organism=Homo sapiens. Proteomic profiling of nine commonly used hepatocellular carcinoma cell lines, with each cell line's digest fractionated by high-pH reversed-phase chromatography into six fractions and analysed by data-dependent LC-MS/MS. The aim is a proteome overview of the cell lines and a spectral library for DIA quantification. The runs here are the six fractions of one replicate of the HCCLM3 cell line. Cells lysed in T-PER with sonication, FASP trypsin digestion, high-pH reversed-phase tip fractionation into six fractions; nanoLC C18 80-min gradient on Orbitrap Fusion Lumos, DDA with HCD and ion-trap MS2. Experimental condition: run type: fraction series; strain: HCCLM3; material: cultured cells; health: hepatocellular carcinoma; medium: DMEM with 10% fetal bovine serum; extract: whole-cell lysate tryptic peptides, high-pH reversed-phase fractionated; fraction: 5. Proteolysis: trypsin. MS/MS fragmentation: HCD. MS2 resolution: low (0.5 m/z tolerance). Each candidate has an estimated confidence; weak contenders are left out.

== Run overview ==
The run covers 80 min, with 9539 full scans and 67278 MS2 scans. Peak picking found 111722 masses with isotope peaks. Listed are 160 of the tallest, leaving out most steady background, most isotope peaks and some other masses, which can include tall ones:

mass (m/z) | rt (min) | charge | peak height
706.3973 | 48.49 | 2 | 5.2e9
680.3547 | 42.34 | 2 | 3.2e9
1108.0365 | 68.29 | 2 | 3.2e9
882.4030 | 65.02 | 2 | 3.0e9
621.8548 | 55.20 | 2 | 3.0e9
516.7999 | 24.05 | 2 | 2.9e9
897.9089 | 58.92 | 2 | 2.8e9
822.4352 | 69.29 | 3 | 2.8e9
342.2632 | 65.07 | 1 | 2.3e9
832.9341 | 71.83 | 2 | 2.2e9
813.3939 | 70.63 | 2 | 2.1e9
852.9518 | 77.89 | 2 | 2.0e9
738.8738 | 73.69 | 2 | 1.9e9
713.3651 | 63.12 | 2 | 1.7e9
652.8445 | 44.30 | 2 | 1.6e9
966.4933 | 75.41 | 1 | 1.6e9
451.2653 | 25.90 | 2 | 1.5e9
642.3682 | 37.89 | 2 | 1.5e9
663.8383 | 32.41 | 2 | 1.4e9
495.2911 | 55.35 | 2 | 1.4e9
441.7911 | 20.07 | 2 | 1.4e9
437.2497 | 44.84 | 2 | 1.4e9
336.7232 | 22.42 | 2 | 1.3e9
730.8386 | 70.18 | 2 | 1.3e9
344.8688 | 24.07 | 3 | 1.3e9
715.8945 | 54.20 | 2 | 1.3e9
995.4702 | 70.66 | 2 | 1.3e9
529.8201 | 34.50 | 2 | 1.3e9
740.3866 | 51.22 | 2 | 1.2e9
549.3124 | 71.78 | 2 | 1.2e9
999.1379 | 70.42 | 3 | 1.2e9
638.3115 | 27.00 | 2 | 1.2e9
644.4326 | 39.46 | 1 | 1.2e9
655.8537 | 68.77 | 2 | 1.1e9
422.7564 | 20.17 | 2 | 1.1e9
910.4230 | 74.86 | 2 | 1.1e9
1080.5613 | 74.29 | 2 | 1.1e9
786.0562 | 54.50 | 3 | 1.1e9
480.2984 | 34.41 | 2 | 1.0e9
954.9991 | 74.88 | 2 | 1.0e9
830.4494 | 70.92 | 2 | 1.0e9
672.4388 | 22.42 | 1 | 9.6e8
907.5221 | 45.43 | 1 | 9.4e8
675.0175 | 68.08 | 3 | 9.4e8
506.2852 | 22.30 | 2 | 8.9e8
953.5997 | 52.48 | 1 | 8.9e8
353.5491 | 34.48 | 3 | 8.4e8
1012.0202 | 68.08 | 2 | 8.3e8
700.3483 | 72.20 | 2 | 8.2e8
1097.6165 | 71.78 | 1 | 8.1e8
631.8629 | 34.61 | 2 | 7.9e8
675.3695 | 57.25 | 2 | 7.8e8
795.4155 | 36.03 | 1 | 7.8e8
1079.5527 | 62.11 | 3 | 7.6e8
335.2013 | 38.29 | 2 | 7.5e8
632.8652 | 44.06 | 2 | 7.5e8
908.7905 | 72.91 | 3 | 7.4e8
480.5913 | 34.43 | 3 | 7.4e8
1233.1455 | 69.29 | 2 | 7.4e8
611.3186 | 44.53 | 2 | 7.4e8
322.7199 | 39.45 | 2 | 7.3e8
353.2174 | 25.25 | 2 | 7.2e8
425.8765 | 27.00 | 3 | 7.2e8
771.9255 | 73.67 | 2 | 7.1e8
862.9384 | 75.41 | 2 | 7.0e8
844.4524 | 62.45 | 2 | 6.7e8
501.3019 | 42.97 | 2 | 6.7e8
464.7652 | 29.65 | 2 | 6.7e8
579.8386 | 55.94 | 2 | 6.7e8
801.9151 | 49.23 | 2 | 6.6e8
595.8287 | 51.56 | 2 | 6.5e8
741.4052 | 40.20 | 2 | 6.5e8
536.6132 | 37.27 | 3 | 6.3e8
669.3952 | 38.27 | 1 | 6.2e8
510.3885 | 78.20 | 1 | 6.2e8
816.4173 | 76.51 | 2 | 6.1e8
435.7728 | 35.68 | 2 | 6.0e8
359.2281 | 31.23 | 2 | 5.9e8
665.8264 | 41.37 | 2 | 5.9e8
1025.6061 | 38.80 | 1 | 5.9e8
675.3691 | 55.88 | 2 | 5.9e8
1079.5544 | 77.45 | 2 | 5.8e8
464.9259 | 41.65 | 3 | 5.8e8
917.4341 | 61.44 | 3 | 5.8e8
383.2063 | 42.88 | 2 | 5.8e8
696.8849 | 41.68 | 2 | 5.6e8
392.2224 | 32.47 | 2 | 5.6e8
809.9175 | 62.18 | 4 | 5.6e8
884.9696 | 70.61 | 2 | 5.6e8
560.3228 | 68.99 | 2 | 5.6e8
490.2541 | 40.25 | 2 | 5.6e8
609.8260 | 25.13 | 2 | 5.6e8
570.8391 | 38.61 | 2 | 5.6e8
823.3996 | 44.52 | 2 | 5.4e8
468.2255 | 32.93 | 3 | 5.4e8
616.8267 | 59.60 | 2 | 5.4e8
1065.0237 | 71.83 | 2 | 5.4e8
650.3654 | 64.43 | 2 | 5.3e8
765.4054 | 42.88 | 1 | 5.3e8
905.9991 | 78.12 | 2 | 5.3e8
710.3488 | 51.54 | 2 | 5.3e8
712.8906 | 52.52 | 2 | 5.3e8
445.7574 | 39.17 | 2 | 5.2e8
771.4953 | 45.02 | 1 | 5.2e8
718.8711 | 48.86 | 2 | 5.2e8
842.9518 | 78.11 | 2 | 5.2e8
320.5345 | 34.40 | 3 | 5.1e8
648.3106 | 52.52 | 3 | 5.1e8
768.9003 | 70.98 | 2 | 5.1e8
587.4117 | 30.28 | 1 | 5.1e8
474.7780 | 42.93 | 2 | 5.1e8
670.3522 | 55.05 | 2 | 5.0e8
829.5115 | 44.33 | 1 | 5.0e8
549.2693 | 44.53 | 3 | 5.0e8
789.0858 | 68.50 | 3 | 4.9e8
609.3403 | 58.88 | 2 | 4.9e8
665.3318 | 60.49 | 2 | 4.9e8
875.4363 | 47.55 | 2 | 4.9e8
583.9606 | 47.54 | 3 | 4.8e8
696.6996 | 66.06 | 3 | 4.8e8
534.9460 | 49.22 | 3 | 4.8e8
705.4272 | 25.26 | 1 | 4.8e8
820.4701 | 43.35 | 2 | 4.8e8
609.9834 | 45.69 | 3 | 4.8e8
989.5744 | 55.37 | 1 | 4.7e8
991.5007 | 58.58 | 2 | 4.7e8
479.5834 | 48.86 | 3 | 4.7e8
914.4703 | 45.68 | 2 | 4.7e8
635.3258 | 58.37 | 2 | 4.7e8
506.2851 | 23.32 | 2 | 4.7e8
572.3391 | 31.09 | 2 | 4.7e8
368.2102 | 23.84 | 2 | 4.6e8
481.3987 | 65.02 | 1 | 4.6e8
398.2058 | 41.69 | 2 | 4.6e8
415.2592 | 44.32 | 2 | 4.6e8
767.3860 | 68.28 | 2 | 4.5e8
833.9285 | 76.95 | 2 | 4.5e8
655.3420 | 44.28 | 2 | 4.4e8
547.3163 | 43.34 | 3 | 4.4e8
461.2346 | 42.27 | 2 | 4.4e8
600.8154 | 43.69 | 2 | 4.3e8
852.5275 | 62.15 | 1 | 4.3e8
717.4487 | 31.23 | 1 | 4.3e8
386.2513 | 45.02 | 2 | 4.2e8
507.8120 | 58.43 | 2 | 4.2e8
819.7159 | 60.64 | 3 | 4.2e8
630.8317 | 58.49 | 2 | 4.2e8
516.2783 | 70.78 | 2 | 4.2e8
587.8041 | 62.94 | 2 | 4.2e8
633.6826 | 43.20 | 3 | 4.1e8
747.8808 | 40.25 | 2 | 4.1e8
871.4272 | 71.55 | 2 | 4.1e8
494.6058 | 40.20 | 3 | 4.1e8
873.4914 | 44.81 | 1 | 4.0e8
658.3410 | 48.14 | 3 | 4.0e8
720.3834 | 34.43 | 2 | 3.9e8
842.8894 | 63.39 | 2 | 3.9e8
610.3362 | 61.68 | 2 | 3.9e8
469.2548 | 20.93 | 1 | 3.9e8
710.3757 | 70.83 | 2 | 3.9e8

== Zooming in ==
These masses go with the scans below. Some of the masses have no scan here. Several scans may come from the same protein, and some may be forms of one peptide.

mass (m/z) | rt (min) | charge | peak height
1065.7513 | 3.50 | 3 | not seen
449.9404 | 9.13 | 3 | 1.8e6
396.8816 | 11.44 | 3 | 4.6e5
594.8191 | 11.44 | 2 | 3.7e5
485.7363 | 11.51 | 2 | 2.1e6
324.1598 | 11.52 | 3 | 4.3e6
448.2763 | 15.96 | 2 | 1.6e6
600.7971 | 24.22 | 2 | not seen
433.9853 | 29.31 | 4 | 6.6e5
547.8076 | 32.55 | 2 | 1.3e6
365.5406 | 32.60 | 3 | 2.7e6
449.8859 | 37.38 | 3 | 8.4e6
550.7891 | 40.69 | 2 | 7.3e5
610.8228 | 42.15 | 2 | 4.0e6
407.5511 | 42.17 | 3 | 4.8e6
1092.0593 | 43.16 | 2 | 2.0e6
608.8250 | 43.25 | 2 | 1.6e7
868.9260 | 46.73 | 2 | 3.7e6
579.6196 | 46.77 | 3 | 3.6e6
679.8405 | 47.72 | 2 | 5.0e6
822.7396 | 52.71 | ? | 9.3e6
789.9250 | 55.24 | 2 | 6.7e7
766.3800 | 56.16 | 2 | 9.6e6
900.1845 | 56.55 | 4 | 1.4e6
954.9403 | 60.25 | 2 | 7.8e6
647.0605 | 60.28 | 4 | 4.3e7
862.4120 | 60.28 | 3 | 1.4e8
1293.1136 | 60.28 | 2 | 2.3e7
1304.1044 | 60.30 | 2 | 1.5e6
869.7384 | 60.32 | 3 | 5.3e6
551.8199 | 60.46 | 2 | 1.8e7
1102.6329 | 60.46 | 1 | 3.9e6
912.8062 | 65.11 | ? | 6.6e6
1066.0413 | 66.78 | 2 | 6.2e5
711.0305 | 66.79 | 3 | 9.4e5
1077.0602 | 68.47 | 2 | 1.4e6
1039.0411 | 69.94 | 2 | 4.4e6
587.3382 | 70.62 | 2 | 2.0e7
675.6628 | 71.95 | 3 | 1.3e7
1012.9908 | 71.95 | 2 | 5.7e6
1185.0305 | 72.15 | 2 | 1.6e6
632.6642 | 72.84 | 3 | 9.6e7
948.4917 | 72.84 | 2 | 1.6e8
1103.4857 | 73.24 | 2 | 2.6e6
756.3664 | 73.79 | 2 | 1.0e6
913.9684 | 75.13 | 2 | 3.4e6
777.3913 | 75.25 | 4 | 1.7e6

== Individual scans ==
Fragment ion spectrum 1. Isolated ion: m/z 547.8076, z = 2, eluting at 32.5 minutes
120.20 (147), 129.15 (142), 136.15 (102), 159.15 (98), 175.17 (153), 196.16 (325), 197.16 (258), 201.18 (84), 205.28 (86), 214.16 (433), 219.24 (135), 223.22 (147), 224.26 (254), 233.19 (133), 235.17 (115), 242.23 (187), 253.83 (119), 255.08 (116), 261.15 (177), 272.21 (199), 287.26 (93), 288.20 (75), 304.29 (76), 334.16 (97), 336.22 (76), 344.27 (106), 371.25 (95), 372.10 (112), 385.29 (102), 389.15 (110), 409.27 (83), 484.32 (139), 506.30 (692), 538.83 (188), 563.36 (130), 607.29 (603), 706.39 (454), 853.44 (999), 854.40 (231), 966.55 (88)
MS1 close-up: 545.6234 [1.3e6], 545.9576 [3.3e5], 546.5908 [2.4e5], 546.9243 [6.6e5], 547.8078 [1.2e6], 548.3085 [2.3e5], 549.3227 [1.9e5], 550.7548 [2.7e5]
ID: QLFVTPHPR
Confidence: secure
Runners-up: none
Identified fragments:
120.20: immonium F
175.17: y1
214.16: a2
224.26: b2-18
242.23: b2
253.83: y4^2+
255.08: y2-17
272.21: y2
304.29: y5^2+
371.25: b3-18
389.15: b3
409.27: y3
506.30: y4
538.83: p-18^2+
607.29: y5
706.39: y6
853.44: y7
854.40: y7 isotope
966.55: y8

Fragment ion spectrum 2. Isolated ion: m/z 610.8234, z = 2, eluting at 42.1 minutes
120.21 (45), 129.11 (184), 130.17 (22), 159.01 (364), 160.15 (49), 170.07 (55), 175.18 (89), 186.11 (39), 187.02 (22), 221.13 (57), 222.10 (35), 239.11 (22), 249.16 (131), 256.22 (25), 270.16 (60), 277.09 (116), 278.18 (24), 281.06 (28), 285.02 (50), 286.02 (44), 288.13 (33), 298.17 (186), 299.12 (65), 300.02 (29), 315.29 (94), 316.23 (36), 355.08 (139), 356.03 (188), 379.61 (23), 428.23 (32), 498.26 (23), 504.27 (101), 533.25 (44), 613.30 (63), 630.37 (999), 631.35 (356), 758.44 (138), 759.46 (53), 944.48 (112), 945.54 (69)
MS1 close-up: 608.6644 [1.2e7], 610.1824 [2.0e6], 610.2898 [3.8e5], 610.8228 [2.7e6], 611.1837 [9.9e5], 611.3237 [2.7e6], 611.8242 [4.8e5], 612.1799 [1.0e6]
ID: FEWKPASSLR
Confidence: secure
Runners-up: none
Identified fragments:
159.01: immonium W
175.18: y1
249.16: a2
270.16: y2-18
277.09: b2
288.13: y2
533.25: y5
613.30: y6-17
630.37: y6
631.35: y6 isotope
758.44: y7
944.48: y8
945.54: y8 isotope

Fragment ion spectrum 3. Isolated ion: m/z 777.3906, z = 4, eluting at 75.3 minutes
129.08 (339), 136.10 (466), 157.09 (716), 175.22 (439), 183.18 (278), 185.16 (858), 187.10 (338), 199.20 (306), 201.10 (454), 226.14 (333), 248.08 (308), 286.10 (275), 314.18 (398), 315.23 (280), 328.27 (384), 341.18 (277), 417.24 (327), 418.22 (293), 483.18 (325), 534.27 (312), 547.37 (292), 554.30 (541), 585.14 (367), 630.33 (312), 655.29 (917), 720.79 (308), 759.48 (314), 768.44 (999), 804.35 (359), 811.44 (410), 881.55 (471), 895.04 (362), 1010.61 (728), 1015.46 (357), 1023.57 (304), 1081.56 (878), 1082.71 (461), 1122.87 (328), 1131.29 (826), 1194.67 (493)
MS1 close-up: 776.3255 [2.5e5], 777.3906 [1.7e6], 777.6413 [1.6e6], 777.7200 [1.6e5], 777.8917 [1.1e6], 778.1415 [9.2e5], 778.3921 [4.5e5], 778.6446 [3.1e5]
ID: LAESC[Carbamidomethyl]ATLSQEQHSQELLAELLTHLER
Confidence: secure
Runners-up: none
Identified fragments:
157.09: y1-18 or a2
175.22: y1
185.16: b2
286.10: a3 or y2-18
314.18: b3
328.27: y5^2+
417.24: y3
554.30: y4
655.29: y5
768.44: y6
881.55: y7
895.04: y15^2+
1010.61: y8
1023.57: y17^2+
1081.56: y9
1082.71: y9 isotope
1131.29: y19^2+
1194.67: y10

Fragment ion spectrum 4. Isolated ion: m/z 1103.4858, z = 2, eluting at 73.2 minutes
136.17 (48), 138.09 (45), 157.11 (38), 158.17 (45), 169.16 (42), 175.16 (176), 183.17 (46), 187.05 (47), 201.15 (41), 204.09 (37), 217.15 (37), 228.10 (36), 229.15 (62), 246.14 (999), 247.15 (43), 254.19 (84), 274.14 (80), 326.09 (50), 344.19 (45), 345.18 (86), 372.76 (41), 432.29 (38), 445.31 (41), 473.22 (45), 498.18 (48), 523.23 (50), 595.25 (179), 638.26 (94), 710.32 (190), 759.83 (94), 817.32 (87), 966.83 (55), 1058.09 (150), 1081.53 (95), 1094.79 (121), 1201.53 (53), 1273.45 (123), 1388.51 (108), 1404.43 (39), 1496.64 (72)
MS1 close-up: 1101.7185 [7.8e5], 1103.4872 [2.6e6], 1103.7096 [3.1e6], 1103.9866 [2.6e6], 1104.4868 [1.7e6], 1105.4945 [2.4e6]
ID: IC[Carbamidomethyl]ALDDNVC[Carbamidomethyl]MAFAGLTADAR + a sodium ion in place of a proton (+21.982 Da) (site open)
Confidence: uncertain
Runners-up: none
Identified fragments:
157.11: y1-18
158.17: y1-17
175.16: y1
228.10: y2-18
229.15: y2-17
246.14: y2 or a2
274.14: b2
344.19: y3-17
345.18: b3
432.29: y4
595.25: b5
710.32: b6
966.83: y18^2+
1094.79: p-18^2+
1496.64: y14

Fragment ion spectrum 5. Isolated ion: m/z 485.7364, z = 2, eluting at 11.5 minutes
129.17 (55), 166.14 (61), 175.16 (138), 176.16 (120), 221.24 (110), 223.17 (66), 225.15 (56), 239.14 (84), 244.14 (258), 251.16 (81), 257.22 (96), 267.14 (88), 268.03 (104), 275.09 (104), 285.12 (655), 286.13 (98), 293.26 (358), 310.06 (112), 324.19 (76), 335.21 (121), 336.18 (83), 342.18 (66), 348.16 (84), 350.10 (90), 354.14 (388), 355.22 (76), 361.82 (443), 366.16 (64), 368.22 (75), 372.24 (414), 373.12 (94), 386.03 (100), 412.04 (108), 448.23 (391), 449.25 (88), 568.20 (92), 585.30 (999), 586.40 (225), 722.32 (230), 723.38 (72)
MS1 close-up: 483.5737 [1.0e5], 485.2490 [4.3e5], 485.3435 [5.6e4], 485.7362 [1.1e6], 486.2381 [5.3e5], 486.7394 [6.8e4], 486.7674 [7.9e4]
ID: FTHHLC[Carbamidomethyl]R
Confidence: secure
Runners-up: none
Identified fragments:
175.16: y1
221.24: a2
293.26: y4^2+
335.21: y2
361.82: y5^2+
368.22: b3-18
448.23: y3
449.25: y3 isotope
585.30: y4
586.40: y4 isotope
722.32: y5
723.38: y5 isotope

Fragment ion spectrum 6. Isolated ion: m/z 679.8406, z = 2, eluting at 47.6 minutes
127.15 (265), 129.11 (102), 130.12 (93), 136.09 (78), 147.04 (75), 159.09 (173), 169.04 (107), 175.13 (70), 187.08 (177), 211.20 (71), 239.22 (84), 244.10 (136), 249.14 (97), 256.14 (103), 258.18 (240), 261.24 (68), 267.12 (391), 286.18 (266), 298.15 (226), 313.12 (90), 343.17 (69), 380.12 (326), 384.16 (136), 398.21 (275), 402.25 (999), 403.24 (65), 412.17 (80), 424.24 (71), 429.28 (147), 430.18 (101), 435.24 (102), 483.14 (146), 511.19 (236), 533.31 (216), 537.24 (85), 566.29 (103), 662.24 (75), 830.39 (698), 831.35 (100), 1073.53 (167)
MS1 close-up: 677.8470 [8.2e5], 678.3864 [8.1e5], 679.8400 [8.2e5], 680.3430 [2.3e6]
ID: VWSGVPAEMPGTK
Confidence: secure
Runners-up: none
Identified fragments:
129.11: y1-18
147.04: y1
159.09: immonium W
258.18: a2
286.18: b2
384.16: y4-18
402.25: y4
403.24: y4 isotope
412.17: b4-18
430.18: b4
511.19: b5-18
533.31: y5
537.24: y11^2+
662.24: y6
830.39: y8
831.35: y8 isotope
1073.53: y11

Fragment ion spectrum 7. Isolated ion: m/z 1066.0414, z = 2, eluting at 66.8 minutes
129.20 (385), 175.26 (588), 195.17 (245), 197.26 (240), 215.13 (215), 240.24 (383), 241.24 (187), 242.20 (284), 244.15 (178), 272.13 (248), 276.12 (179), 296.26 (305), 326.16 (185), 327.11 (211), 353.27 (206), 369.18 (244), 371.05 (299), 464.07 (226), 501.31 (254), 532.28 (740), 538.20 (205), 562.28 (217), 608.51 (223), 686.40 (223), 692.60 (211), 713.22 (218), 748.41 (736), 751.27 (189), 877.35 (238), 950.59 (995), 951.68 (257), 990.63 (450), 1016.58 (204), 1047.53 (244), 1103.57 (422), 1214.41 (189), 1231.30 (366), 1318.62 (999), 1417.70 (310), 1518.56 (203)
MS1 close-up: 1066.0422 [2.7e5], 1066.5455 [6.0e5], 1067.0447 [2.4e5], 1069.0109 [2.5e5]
ID: KELQNTVSQLLESEGWNR
Confidence: secure
Runners-up: none
Identified fragments:
175.26: y1
240.24: b2-18
272.13: y2-17
353.27: b3-18
371.05: b3
532.28: y4
686.40: a6
692.60: b12^2+
748.41: y6
877.35: y7
990.63: y8
1103.57: y9
1231.30: y10
1318.62: y11
1417.70: y12
1518.56: y13

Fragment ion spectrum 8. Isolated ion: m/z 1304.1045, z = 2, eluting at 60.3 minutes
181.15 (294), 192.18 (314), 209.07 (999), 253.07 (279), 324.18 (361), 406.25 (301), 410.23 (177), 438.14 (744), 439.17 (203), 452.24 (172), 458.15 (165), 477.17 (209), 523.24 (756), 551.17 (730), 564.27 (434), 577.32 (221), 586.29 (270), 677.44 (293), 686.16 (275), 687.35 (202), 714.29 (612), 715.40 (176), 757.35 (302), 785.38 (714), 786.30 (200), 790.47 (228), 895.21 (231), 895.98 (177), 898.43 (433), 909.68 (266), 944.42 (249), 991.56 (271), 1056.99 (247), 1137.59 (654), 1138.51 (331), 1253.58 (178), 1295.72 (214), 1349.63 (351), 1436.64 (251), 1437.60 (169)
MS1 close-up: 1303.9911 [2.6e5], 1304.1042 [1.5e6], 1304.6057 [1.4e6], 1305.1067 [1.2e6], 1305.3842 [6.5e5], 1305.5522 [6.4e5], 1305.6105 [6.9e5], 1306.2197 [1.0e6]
ID: AHDGGIYAISWSPDSTHLLSASGDK with a sodium ion in place of a proton (+21.982 Da); the site is not settled
Confidence: probable
Runners-up: none
Identified fragments:
181.15: a2
209.07: b2
324.18: b3
406.25: y4
410.23: a5
438.14: b5
439.17: b5 isotope
477.17: y5
523.24: a6
551.17: b6
564.27: y6
677.44: y7
714.29: b7
715.40: b7 isotope
757.35: a8
785.38: b8
786.30: b8 isotope
790.47: y8
898.43: b9
909.68: b17^2+
1349.63: y13
1436.64: y14
1437.60: y14 isotope

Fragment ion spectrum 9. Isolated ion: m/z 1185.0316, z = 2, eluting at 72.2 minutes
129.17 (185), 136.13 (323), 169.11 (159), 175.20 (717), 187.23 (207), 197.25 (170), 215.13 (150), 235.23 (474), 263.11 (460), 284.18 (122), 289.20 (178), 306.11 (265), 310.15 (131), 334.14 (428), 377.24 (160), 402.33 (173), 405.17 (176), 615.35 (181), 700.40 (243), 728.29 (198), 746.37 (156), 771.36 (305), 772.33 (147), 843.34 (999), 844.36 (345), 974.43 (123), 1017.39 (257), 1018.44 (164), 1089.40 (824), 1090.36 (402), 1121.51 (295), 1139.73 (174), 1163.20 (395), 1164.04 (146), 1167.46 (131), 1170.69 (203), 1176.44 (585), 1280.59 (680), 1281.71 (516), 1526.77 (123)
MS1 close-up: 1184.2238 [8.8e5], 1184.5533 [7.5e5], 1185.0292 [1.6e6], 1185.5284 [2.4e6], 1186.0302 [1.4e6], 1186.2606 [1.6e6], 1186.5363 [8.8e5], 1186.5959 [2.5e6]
ID: VYAAATEDMDC[Carbamidomethyl]LTFGSPVLMR with a sodium ion in place of a proton (+21.982 Da); the site is not settled
Confidence: probable
Runners-up: none
Identified fragments:
136.13: immonium Y
175.20: y1
235.23: a2
263.11: b2
289.20: y2-17
306.11: y2 or a3
334.14: b3
377.24: a4
405.17: b4
615.35: y5
700.40: a7
728.29: b7
843.34: b8
844.36: b8 isotope
974.43: b9
1089.40: b10
1090.36: b10 isotope
1176.44: p-18^2+
1280.59: y11
1281.71: y11 isotope
1526.77: y13

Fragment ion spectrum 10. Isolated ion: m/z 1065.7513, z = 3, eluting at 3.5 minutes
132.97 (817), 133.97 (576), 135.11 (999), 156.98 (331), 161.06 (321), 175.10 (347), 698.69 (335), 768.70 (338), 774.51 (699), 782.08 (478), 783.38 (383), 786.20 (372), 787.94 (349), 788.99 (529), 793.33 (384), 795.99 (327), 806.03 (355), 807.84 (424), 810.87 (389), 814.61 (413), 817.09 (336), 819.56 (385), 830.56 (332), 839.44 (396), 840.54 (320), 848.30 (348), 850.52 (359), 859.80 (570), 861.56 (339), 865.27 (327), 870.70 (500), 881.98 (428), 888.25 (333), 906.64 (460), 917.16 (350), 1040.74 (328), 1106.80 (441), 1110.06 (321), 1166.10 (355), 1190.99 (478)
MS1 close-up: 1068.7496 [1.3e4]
ID: no confident match

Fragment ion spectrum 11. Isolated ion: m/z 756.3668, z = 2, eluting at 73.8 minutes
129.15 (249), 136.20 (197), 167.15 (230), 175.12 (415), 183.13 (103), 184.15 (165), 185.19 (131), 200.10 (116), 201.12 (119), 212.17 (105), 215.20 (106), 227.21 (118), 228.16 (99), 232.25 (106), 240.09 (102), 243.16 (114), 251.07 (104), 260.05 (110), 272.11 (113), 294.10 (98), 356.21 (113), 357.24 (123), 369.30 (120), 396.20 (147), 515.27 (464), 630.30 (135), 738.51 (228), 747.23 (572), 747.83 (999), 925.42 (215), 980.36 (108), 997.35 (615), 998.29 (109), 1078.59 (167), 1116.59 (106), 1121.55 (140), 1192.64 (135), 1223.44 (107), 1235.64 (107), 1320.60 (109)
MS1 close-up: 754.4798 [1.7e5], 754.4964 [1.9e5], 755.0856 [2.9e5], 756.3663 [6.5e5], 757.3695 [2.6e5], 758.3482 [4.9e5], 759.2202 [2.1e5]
ID: none found

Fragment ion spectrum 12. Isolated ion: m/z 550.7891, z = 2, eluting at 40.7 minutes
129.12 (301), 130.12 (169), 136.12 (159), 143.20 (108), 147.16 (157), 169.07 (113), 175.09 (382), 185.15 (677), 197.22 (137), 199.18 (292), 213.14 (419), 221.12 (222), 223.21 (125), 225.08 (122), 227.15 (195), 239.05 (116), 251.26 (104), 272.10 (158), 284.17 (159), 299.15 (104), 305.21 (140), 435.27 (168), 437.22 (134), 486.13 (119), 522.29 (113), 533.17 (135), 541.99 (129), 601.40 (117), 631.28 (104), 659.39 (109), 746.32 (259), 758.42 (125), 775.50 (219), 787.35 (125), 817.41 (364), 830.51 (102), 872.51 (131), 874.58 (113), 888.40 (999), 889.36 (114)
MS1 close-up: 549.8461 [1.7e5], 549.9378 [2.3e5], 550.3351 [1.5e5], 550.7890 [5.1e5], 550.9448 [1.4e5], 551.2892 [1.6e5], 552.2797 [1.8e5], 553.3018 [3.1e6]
ID: VLAASSSYFR
Confidence: secure
Runners-up: none
Identified fragments:
136.12: immonium Y
175.09: y1
185.15: a2
213.14: b2
284.17: b3
541.99: p-18^2+
659.39: y5
746.32: y6
817.41: y7
888.40: y8
889.36: y8 isotope

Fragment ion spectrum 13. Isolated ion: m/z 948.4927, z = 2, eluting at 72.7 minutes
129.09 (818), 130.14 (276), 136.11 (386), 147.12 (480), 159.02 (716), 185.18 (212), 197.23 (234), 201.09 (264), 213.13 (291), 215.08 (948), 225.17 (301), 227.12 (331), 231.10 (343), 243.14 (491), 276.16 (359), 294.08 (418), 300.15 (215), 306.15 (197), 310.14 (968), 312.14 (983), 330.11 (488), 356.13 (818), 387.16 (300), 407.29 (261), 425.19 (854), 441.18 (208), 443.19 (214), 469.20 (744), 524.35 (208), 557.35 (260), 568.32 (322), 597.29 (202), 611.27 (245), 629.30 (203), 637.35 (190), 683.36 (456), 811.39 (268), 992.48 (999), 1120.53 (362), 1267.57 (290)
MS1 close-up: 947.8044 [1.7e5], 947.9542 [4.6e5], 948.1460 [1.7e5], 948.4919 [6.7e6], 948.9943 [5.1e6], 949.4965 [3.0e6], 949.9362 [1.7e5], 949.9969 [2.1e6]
ID: EISLWFKPEELVDYK
Confidence: secure
Runners-up: none
Identified fragments:
129.09: y1-18
136.11: immonium Y
147.12: y1
159.02: immonium W
215.08: a2
225.17: b2-18
243.14: b2
310.14: y2
312.14: b3-18
330.11: b3
425.19: y3
443.19: b4
524.35: y4
611.27: b5-18
629.30: b5
637.35: y5
992.48: y8
1120.53: y9
1267.57: y10

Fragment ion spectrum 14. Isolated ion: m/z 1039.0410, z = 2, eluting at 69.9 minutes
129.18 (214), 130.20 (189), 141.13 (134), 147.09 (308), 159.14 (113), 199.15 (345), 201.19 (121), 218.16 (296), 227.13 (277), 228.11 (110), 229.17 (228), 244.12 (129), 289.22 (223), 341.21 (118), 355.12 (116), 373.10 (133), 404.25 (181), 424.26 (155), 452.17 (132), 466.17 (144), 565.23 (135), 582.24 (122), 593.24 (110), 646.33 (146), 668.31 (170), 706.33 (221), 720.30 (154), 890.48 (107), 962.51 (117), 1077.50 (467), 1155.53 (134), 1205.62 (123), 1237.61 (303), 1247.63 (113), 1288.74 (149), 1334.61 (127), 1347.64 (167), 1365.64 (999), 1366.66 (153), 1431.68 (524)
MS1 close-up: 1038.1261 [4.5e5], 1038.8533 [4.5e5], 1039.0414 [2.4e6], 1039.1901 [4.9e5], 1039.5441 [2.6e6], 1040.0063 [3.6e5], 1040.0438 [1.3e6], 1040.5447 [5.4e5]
ID: ILNNSGLPITSAIDLEDAAK + a sodium ion in place of a proton (+21.982 Da) (site open)
Confidence: uncertain
Runners-up: none
Identified fragments:
129.18: y1-18
147.09: y1
199.15: a2
201.19: y2-17
218.16: y2
227.13: b2
289.22: y3
341.21: b3
404.25: y4
582.24: b6-17
646.33: y6
1155.53: y11
1347.64: y13-18
1365.64: y13
1366.66: y13 isotope
1431.68: b14

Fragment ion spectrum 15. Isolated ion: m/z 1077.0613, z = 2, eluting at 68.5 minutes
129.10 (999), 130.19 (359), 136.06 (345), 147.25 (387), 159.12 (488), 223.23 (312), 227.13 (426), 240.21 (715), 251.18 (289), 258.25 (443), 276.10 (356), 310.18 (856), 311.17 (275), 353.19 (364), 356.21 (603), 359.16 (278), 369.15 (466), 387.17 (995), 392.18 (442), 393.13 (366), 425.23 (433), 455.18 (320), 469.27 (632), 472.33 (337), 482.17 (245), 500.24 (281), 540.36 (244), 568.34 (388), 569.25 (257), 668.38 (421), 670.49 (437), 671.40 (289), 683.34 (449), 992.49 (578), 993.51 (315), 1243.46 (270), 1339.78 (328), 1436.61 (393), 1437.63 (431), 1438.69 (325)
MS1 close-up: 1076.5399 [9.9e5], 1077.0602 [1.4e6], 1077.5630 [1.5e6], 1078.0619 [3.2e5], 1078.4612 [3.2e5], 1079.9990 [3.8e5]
Compared with scan 13, this peptide measures about 257.14 Da heavier. Recurring here: scan 13's y1, y2, y3 and y8. Shifted by that mass: scan 13's b2 to 500.24 (b4 here).
ID: EKEISLWFKPEELVDYK
Confidence: probable
Runners-up: none
Identified fragments:
129.10: y1-18
136.06: immonium Y
147.25: y1
159.12: immonium W
240.21: b2-18
258.25: b2
310.18: y2
359.16: a3
369.15: b3-18
387.17: b3
425.23: y3
472.33: a4
482.17: b4-18
500.24: b4
683.34: b6-17
992.49: y8
993.51: y8 isotope

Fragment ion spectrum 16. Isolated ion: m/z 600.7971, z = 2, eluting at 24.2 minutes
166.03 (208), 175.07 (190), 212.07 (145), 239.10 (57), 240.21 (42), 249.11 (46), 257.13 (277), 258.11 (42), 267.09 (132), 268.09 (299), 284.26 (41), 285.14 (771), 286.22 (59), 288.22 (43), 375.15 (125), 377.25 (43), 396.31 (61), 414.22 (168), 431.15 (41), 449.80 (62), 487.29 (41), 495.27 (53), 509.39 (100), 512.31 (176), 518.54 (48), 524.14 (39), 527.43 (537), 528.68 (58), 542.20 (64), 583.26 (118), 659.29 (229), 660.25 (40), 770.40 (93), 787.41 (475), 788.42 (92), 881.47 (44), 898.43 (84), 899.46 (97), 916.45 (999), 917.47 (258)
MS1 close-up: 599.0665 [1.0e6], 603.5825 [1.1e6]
ID: FHEQFHSLR
Confidence: secure
Runners-up: none
Identified fragments:
175.07: y1
257.13: a2
267.09: b2-18
268.09: b2-17
285.14: b2
288.22: y2
375.15: y3
414.22: b3
449.80: y7-18^2+
495.27: y4-17
512.31: y4
524.14: b4-18
527.43: y8^2+
542.20: b4
659.29: y5
660.25: y5 isotope
770.40: y6-17
787.41: y6
788.42: y6 isotope
898.43: y7-18
899.46: y7-17
916.45: y7
917.47: y7 isotope

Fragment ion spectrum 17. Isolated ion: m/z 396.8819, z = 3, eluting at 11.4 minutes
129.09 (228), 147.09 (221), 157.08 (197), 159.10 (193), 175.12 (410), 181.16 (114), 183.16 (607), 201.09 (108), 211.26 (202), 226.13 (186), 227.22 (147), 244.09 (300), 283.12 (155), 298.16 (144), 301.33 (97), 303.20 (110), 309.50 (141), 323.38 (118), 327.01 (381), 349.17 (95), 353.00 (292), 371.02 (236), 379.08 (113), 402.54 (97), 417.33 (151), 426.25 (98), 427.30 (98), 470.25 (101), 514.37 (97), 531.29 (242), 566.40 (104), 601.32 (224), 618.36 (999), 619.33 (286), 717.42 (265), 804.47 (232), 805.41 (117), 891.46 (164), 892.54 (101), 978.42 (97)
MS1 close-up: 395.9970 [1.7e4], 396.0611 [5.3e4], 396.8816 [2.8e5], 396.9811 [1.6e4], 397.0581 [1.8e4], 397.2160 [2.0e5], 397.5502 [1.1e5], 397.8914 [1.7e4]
ID: PLSSSVSNNKR
Confidence: secure
Runners-up: none
Identified fragments:
157.08: y1-18
175.12: y1
183.16: a2
211.26: b2
298.16: b3
303.20: y2
327.01: y9^3+
417.33: y3
531.29: y4
601.32: y5-17
618.36: y5
619.33: y5 isotope
717.42: y6
804.47: y7
805.41: y7 isotope
891.46: y8
892.54: y8 isotope
978.42: y9

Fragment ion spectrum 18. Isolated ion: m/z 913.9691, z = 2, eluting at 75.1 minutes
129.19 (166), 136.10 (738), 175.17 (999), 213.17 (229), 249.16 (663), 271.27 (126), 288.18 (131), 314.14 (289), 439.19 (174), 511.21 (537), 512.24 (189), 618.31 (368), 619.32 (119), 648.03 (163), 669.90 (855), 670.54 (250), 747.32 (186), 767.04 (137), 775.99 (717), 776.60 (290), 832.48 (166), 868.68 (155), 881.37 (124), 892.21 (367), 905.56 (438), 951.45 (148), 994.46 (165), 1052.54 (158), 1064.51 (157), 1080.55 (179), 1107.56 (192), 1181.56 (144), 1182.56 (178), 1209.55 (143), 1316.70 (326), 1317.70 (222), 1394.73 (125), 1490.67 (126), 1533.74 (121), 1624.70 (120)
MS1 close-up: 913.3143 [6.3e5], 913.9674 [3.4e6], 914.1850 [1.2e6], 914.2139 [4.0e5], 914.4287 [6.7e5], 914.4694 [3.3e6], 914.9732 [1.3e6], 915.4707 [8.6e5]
ID: YLPDTLLLEEC[Carbamidomethyl]GLLR + a sodium ion in place of a proton (+21.982 Da) (site open)
Confidence: probable
Runners-up: none
Identified fragments:
175.17: y1
249.16: a2
288.18: y2
439.19: y7^2+
511.21: b4
512.24: b4 isotope
618.31: y5
619.32: y5 isotope
747.32: y6
767.04: y13-18^2+
775.99: y13^2+
832.48: y14^2+
951.45: b8
1052.54: a9
1080.55: b9
1181.56: a10
1209.55: b10
1316.70: y11
1317.70: y11 isotope
1533.74: y13-17

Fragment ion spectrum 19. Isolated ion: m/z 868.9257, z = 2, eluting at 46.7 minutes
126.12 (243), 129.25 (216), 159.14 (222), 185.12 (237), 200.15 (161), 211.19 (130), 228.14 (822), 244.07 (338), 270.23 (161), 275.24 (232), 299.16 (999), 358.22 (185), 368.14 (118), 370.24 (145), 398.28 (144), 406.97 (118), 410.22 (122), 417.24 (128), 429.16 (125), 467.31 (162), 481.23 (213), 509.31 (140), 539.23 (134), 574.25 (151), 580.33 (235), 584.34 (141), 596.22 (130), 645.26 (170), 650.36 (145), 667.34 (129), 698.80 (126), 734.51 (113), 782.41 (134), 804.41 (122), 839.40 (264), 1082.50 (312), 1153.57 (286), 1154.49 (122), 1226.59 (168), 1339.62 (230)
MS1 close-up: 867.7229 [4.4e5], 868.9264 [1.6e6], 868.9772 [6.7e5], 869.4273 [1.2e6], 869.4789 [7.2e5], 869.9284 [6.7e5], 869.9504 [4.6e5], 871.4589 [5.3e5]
ID: VQAVWAGWGHASENPK
Confidence: secure
Runners-up: none
Identified fragments:
159.14: immonium W
200.15: a2
211.19: b2-17
228.14: b2
244.07: y2
299.16: b3
358.22: y3
370.24: a4
398.28: b4
574.25: y5
584.34: b5
645.26: y6
782.41: y7
839.40: y8
1082.50: y10
1153.57: y11
1154.49: y11 isotope
1339.62: y12

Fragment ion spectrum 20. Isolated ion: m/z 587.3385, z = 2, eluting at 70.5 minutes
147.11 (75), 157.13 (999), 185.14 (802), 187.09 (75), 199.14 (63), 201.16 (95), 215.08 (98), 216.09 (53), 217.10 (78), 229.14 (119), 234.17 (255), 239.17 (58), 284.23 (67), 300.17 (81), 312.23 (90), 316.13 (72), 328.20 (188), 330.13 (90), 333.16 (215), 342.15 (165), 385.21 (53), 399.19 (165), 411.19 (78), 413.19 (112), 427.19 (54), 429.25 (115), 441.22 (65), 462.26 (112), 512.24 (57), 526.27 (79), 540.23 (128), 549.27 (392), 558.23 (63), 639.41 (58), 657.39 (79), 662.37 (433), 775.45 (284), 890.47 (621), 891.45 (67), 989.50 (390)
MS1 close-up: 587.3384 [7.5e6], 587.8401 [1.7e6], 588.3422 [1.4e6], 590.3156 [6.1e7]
ID: ALVDILSEVSK
Confidence: secure
Runners-up: none
Identified fragments:
147.11: y1
157.13: a2
185.14: b2
217.10: y2-17
234.17: y2
284.23: b3
316.13: y3-17
333.16: y3
399.19: b4
462.26: y4
512.24: b5
549.27: y5
662.37: y6
775.45: y7
890.47: y8
891.45: y8 isotope
989.50: y9

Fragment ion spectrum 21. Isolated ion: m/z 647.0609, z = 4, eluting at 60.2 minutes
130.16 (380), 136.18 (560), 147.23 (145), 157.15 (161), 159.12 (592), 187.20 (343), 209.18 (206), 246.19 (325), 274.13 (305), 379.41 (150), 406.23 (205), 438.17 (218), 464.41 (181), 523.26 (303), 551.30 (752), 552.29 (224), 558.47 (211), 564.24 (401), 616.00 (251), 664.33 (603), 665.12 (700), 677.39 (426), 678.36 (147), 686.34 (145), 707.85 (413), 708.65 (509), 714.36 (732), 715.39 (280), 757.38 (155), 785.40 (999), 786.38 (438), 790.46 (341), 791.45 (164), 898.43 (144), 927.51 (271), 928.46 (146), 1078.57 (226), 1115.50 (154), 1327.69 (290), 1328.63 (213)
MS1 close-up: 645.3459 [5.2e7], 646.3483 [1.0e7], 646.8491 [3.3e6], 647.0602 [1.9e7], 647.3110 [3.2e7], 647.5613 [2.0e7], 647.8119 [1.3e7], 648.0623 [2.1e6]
Against scan 8, this peptide measures about 21.98 Da lighter. Recurring here: that scan's b5, b6, b7, b8, y4, y6, y7 and y8. Shifted by that mass: scan 8's y13 to 1327.69.
ID: AHDGGIYAISWSPDSTHLLSASGDK
Confidence: secure
Runners-up: none
Identified fragments:
130.16: y1-17
136.18: immonium Y
147.23: y1
159.12: immonium W
209.18: b2
406.23: y4
438.17: b5
464.41: y9^2+
523.26: a6
551.30: b6
552.29: b6 isotope
558.47: y11^2+
564.24: y6
616.00: y12^2+
664.33: y13^2+
677.39: y7
686.34: a7
707.85: y14^2+
714.36: b7
715.39: b7 isotope
757.38: a8
785.40: b8
786.38: b8 isotope
790.46: y8
791.45: y8 isotope
898.43: b9 or b17^2+
927.51: y9
928.46: y9 isotope
1115.50: y11
1327.69: y13
1328.63: y13 isotope

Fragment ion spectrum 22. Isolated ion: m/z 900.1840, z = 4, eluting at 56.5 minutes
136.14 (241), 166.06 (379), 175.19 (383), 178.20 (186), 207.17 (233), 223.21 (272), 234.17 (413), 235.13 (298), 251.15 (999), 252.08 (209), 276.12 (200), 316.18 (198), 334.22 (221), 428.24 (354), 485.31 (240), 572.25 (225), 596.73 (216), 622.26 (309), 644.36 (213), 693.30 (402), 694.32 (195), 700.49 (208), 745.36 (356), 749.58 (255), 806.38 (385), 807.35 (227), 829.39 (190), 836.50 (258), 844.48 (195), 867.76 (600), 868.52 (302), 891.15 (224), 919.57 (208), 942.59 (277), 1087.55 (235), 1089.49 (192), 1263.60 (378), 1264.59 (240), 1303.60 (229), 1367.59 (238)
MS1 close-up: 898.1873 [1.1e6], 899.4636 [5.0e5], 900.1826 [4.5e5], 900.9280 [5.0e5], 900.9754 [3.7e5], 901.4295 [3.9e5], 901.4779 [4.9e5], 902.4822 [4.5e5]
ID: unknown

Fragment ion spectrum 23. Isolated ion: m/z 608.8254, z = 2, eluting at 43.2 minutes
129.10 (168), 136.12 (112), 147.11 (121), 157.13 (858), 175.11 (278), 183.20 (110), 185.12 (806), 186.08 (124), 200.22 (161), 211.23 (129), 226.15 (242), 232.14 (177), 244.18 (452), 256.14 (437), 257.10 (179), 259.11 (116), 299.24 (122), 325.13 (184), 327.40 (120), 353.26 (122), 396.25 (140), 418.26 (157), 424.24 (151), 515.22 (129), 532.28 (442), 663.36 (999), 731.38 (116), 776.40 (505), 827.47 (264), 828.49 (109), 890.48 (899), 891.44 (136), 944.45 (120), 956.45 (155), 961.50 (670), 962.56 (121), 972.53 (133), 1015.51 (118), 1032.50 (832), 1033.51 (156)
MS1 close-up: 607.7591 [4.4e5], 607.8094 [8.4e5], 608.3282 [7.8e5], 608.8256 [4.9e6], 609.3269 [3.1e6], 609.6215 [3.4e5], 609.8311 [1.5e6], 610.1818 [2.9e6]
ID: ALAANLMNSGVR
Confidence: secure
Runners-up: none
Identified fragments:
157.13: a2 or y1-18
175.11: y1
185.12: b2
256.14: b3
299.24: a4
418.26: y4
424.24: b5-17
515.22: y5-17
532.28: y5
663.36: y6
776.40: y7
890.48: y8
891.44: y8 isotope
944.45: y9-17
961.50: y9
962.56: y9 isotope
1015.51: y10-17
1032.50: y10
1033.51: y10 isotope

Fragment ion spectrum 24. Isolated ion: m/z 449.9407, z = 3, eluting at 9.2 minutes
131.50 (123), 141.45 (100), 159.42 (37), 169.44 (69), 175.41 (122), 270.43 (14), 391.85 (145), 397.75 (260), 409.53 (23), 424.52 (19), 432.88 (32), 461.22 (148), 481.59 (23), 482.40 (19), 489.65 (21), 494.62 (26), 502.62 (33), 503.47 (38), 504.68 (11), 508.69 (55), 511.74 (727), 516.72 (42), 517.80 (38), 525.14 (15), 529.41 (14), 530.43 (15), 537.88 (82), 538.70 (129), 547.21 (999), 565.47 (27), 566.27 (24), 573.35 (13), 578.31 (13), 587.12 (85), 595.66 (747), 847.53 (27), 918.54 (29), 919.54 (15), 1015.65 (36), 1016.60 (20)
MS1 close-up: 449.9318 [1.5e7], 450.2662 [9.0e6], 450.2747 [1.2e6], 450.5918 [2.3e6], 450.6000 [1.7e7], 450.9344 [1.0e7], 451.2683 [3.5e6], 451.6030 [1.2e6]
ID: SARSVILIFSVR
Confidence: probable
Runners-up: none
Identified fragments:
131.50: a2
141.45: b2-18
159.42: b2
175.41: y1
397.75: y10^3+
494.62: b9^2+
537.88: b10^2+
595.66: y10^2+

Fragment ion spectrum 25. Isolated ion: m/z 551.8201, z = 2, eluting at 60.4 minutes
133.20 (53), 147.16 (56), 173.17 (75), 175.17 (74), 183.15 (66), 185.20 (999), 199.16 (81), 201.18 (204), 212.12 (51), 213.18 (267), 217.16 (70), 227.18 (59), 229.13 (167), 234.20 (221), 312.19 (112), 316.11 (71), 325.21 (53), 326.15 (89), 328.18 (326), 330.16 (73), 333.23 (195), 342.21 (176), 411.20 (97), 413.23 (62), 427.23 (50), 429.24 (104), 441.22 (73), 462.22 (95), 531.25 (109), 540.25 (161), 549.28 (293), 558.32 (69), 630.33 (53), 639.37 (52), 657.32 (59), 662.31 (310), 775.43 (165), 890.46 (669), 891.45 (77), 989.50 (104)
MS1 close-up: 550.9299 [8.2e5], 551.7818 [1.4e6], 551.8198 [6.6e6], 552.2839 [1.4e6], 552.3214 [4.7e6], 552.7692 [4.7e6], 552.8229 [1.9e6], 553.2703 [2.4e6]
Against scan 20, the neutral mass is about 71.04 Da lighter. The peaks in common include that scan's y2, y3, y4, y5, y6, y7, y8 and y9. Moved by the same mass: scan 20's b3 to 213.18 (b2 here), b4 to 328.18 (b3 here), b5 to 441.22 (b4 here).
ID: LVDILSEVSK
Confidence: secure
Runners-up: none
Identified fragments:
147.16: y1
185.20: a2
213.18: b2
217.16: y2-17
234.20: y2
316.11: y3-17
328.18: b3
333.23: y3
413.23: a4
441.22: b4
462.22: y4
531.25: y5-18
549.28: y5
662.31: y6
775.43: y7
890.46: y8
891.45: y8 isotope
989.50: y9

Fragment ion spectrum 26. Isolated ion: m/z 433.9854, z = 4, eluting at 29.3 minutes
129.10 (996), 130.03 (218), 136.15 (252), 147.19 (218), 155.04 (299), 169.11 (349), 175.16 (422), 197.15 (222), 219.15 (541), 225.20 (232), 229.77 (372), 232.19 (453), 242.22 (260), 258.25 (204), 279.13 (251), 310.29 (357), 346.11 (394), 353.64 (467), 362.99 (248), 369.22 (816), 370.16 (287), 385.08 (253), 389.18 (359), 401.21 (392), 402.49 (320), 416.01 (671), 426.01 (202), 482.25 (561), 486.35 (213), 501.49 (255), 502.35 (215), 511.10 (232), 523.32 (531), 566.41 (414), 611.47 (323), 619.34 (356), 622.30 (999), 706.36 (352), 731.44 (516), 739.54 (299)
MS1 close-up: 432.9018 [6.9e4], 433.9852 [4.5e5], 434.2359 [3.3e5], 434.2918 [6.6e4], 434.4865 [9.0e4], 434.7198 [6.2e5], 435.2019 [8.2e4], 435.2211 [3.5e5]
ID: LKFPVQENASHLHGR
Confidence: secure
Runners-up: none
Identified fragments:
175.16: y1
225.20: b2-17
232.19: y2
242.22: b2
310.29: y5^2+
369.22: y3
370.16: y3 isotope
389.18: y7^2+ or b3
482.25: y4
486.35: b4
511.10: y9^2+
619.34: y5
706.36: y6

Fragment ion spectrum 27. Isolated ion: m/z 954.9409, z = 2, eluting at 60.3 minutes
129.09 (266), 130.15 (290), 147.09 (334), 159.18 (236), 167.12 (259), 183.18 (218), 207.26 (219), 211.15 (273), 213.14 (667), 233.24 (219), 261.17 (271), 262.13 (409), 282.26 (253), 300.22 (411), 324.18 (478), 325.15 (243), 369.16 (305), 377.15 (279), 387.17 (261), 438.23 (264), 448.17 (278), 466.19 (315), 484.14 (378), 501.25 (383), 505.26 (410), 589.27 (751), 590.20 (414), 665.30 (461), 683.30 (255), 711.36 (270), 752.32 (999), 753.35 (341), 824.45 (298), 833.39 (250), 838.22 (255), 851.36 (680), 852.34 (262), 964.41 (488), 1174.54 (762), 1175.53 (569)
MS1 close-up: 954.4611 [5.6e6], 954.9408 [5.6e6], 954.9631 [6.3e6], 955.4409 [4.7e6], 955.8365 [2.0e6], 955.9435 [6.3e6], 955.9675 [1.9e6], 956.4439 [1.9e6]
ID: KDSTSTPNNLPPSM[Oxidation]M[Oxidation]TR
Confidence: uncertain
Runners-up: none
Identified fragments:
501.25: b5-18
824.45: y15-18^2+
833.39: y7-18 or y15^2+
851.36: y7
852.34: y7 isotope
964.41: y8

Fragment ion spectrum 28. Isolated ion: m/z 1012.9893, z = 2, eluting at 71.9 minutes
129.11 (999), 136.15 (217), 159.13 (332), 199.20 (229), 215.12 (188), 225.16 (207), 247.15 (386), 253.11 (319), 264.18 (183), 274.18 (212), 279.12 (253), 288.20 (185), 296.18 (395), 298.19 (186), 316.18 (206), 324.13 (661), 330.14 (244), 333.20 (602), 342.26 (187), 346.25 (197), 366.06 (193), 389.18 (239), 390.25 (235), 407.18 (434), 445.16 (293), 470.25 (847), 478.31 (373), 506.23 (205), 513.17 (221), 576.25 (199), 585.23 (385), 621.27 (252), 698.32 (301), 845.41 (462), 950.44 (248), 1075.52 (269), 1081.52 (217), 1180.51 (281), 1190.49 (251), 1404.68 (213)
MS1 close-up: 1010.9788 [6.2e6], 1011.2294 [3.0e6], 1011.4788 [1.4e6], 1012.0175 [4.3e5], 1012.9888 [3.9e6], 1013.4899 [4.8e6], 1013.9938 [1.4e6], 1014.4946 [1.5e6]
ID: KYDVDTLDMVFLDHWK
Confidence: secure
Runners-up: none
Identified fragments:
129.11: y1-18
136.15: immonium Y
159.13: immonium W
264.18: a2
274.18: b2-18
316.18: y2-17
333.20: y2
389.18: b3-18
407.18: b3
470.25: y3
478.31: a4
506.23: b4
585.23: y4
621.27: b5
698.32: y5
845.41: y6
950.44: b8
1075.52: y8
1081.52: b9
1180.51: b10
1190.49: y9
1404.68: y11

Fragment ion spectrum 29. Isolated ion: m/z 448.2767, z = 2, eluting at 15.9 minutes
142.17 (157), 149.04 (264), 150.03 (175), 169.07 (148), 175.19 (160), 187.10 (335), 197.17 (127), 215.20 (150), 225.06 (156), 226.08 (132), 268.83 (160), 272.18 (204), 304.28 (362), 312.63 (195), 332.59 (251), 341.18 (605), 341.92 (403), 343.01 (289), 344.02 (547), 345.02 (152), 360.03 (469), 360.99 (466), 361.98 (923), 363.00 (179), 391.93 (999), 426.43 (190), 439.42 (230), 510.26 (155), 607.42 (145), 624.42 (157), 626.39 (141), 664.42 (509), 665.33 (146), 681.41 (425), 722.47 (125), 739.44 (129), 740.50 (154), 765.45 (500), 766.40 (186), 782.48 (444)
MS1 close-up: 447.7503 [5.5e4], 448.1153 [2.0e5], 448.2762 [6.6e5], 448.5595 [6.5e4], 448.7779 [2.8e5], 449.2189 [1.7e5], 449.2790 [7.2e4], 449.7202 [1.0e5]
ID: ITGPVRPR
Confidence: secure
Runners-up: none
Identified fragments:
175.19: y1
187.10: a2
197.17: b2-18
215.20: b2
272.18: b3 or y2
312.63: y5^2+ or b6^2+
341.18: y6^2+
391.93: y7^2+
439.42: p-18^2+
607.42: b6-17 or y5-17
624.42: y5 or b6
681.41: y6
782.48: y7

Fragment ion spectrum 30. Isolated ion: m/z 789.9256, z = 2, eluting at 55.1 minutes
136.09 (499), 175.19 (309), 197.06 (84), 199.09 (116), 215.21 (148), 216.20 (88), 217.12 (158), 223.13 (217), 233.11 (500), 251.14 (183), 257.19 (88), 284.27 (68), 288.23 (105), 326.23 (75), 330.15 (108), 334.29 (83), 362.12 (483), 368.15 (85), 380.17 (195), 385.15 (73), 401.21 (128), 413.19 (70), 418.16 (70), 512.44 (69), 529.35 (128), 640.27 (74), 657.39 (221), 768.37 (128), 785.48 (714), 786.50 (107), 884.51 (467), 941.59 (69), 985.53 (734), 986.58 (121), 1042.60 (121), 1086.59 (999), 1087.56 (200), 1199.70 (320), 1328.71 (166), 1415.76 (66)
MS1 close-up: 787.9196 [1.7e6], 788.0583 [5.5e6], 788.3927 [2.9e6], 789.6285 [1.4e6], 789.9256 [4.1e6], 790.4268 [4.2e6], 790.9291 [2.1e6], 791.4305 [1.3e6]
ID: YSELTTVQQQLIR
Confidence: secure
Runners-up: none
Identified fragments:
175.19: y1
223.13: a2
233.11: b2-18
251.14: b2
288.23: y2
362.12: b3-18
380.17: b3
401.21: y3
512.44: y4-17
529.35: y4
640.27: y5-17
657.39: y5
768.37: y6-17
785.48: y6
786.50: y6 isotope
884.51: y7
985.53: y8
986.58: y8 isotope
1086.59: y9
1087.56: y9 isotope
1199.70: y10
1328.71: y11
1415.76: y12

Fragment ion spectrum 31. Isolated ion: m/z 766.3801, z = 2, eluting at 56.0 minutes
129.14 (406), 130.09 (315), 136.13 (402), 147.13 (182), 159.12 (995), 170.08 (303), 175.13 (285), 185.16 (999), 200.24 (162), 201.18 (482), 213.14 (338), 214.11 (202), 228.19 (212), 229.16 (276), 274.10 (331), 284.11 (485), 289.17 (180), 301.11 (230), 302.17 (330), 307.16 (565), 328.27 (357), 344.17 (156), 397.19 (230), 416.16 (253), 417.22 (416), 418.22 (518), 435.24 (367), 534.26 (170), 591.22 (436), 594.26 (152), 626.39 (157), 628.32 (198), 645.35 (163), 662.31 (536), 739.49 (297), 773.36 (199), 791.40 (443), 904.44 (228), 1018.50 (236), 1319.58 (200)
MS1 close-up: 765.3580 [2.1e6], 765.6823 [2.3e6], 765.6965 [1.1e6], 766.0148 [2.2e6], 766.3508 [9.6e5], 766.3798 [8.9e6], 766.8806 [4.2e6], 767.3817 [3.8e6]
ID: LVDWNLEAGVQC[Carbamidomethyl]K
Confidence: secure
Runners-up: none
Identified fragments:
129.14: y1-18
147.13: y1
159.12: immonium W
185.16: a2
213.14: b2
289.17: y2-18
307.16: y2
328.27: b3
417.22: y3-18
418.22: y3-17
435.24: y3
534.26: y4
591.22: y5
628.32: b5
645.35: y6-17
662.31: y6
773.36: y7-18
791.40: y7
904.44: y8
1018.50: y9
1319.58: y11

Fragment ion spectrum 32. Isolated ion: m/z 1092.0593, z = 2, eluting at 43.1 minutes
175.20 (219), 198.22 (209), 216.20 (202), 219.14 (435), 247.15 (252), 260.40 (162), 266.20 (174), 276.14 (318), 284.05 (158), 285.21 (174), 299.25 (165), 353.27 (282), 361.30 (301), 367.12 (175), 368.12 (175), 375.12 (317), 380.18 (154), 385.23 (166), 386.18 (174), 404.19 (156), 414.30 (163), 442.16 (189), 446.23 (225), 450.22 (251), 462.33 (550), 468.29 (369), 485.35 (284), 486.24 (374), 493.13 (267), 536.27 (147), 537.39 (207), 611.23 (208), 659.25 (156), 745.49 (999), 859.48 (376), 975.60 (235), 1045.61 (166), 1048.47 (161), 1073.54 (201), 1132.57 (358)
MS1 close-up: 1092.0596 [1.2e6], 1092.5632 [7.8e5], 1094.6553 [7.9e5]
ID: VFQSSQTSSVSSVNPSVTTIK
Confidence: probable
Runners-up: none
Identified fragments:
219.14: a2
247.15: b2
260.40: y2
361.30: y3
375.12: b3
462.33: y4
659.25: b6-18
745.49: y7
859.48: y8
1045.61: y10
1132.57: y11

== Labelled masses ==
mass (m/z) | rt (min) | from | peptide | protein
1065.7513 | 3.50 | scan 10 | unknown | -
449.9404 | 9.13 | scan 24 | SARSVILIFSVR | YTHDC1
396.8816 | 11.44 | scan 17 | PLSSSVSNNKR | YTHDC1
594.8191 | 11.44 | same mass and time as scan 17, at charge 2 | PLSSSVSNNKR | YTHDC1
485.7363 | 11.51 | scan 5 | FTHHLC[Carbamidomethyl]R | MYBBP1A
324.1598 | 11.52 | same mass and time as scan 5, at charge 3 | FTHHLC[Carbamidomethyl]R | MYBBP1A
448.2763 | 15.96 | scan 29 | ITGPVRPR | MYBBP1A
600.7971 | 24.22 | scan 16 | FHEQFHSLR | HIP1R
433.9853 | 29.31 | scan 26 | LKFPVQENASHLHGR | FERRY3
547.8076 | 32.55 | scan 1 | QLFVTPHPR | NSMAF
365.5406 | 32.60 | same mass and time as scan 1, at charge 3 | QLFVTPHPR | NSMAF
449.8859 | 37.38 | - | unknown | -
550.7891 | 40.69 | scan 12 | VLAASSSYFR | NACC1
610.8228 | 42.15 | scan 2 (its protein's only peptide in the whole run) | FEWKPASSLR | PTDSS2 (rests on one peptide)
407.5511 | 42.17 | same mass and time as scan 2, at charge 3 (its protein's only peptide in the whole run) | FEWKPASSLR | PTDSS2 (rests on one peptide)
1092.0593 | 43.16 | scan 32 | VFQSSQTSSVSSVNPSVTTIK | GOLGA5
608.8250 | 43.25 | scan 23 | ALAANLMNSGVR | HPGD
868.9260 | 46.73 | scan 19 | VQAVWAGWGHASENPK | ACACA (or a close relative)
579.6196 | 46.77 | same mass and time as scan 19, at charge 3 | VQAVWAGWGHASENPK | ACACA (or a close relative)
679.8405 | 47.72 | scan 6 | VWSGVPAEMPGTK | NSMAF
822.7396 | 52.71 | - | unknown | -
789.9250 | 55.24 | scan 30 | YSELTTVQQQLIR | XPOT
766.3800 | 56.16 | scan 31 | LVDWNLEAGVQC[Carbamidomethyl]K | HPGD
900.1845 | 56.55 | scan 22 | unknown | -
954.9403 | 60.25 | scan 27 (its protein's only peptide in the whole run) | KDSTSTPNNLPPSM[Oxidation]M[Oxidation]TR (uncertain) | MARK4, if the peptide is right (rests on one peptide)
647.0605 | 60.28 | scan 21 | AHDGGIYAISWSPDSTHLLSASGDK | WDR1
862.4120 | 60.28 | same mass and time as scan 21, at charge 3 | AHDGGIYAISWSPDSTHLLSASGDK | WDR1
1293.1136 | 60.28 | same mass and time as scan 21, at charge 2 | AHDGGIYAISWSPDSTHLLSASGDK | WDR1
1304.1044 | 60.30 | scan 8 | AHDGGIYAISWSPDSTHLLSASGDK + a sodium ion in place of a proton (+21.982 Da) (site open) | WDR1
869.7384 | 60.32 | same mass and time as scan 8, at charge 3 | AHDGGIYAISWSPDSTHLLSASGDK + a sodium ion in place of a proton (+21.982 Da) (site open) | WDR1
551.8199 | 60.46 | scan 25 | LVDILSEVSK | MYBBP1A
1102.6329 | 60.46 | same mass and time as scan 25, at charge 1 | LVDILSEVSK | MYBBP1A
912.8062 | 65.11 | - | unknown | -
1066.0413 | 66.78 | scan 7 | KELQNTVSQLLESEGWNR | TRMT10C
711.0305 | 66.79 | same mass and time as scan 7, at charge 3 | KELQNTVSQLLESEGWNR | TRMT10C
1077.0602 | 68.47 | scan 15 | EKEISLWFKPEELVDYK | NME2
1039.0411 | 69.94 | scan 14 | ILNNSGLPITSAIDLEDAAK and a sodium ion in place of a proton (+21.982 Da), position not fixed by the fragments (only a guess) | SUCLG2, if the peptide is right
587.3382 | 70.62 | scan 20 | ALVDILSEVSK | MYBBP1A
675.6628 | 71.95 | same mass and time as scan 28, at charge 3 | KYDVDTLDMVFLDHWK | COMT
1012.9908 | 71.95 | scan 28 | KYDVDTLDMVFLDHWK | COMT
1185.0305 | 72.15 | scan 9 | VYAAATEDMDC[Carbamidomethyl]LTFGSPVLMR + a sodium ion in place of a proton (+21.982 Da) (site open) | FEN1
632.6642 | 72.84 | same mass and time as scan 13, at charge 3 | EISLWFKPEELVDYK | NME2
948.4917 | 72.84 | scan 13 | EISLWFKPEELVDYK | NME2
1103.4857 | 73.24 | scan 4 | IC[Carbamidomethyl]ALDDNVC[Carbamidomethyl]MAFAGLTADAR + a sodium ion in place of a proton (+21.982 Da) (site open) (only a guess) | PSMA7, if the peptide is right
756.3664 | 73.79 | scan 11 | unknown | -
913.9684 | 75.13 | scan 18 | YLPDTLLLEEC[Carbamidomethyl]GLLR plus a sodium ion in place of a proton (+21.982 Da), site not determined | COMT
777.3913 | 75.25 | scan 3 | LAESC[Carbamidomethyl]ATLSQEQHSQELLAELLTHLER | TBRG4

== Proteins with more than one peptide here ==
- Scans 1 and 6: 2 peptides of Protein FAN (NSMAF, Q92636). These scans cover residues 566-574 and 738-750 of its 917 residues.
- Scans 5, 20, 25 and 29: 4 peptides of Myb-binding protein 1A (MYBBP1A, Q9BQG0). These scans cover residues 180-190, 879-885 and 1020-1027 of its 1328 residues.
- Scans 13 and 15: 2 peptides of Nucleoside diphosphate kinase B (NME2, P22392). These scans cover residues 127-143 of its 152 residues.
- Scans 17 and 24: 2 peptides of YTH domain-containing protein 1 (YTHDC1, Q96MU7). These scans cover residues 73-83 and 393-404 of its 727 residues.
- Scans 18 and 28: 2 peptides of Catechol O-methyltransferase (COMT, P21964). These scans cover residues 179-194 and 197-211 of its 271 residues.
- Scans 23 and 31: 2 peptides of 15-hydroxyprostaglandin dehydrogenase [NAD(+)] (HPGD, P15428). These scans cover residues 34-46 and 166-177 of its 266 residues.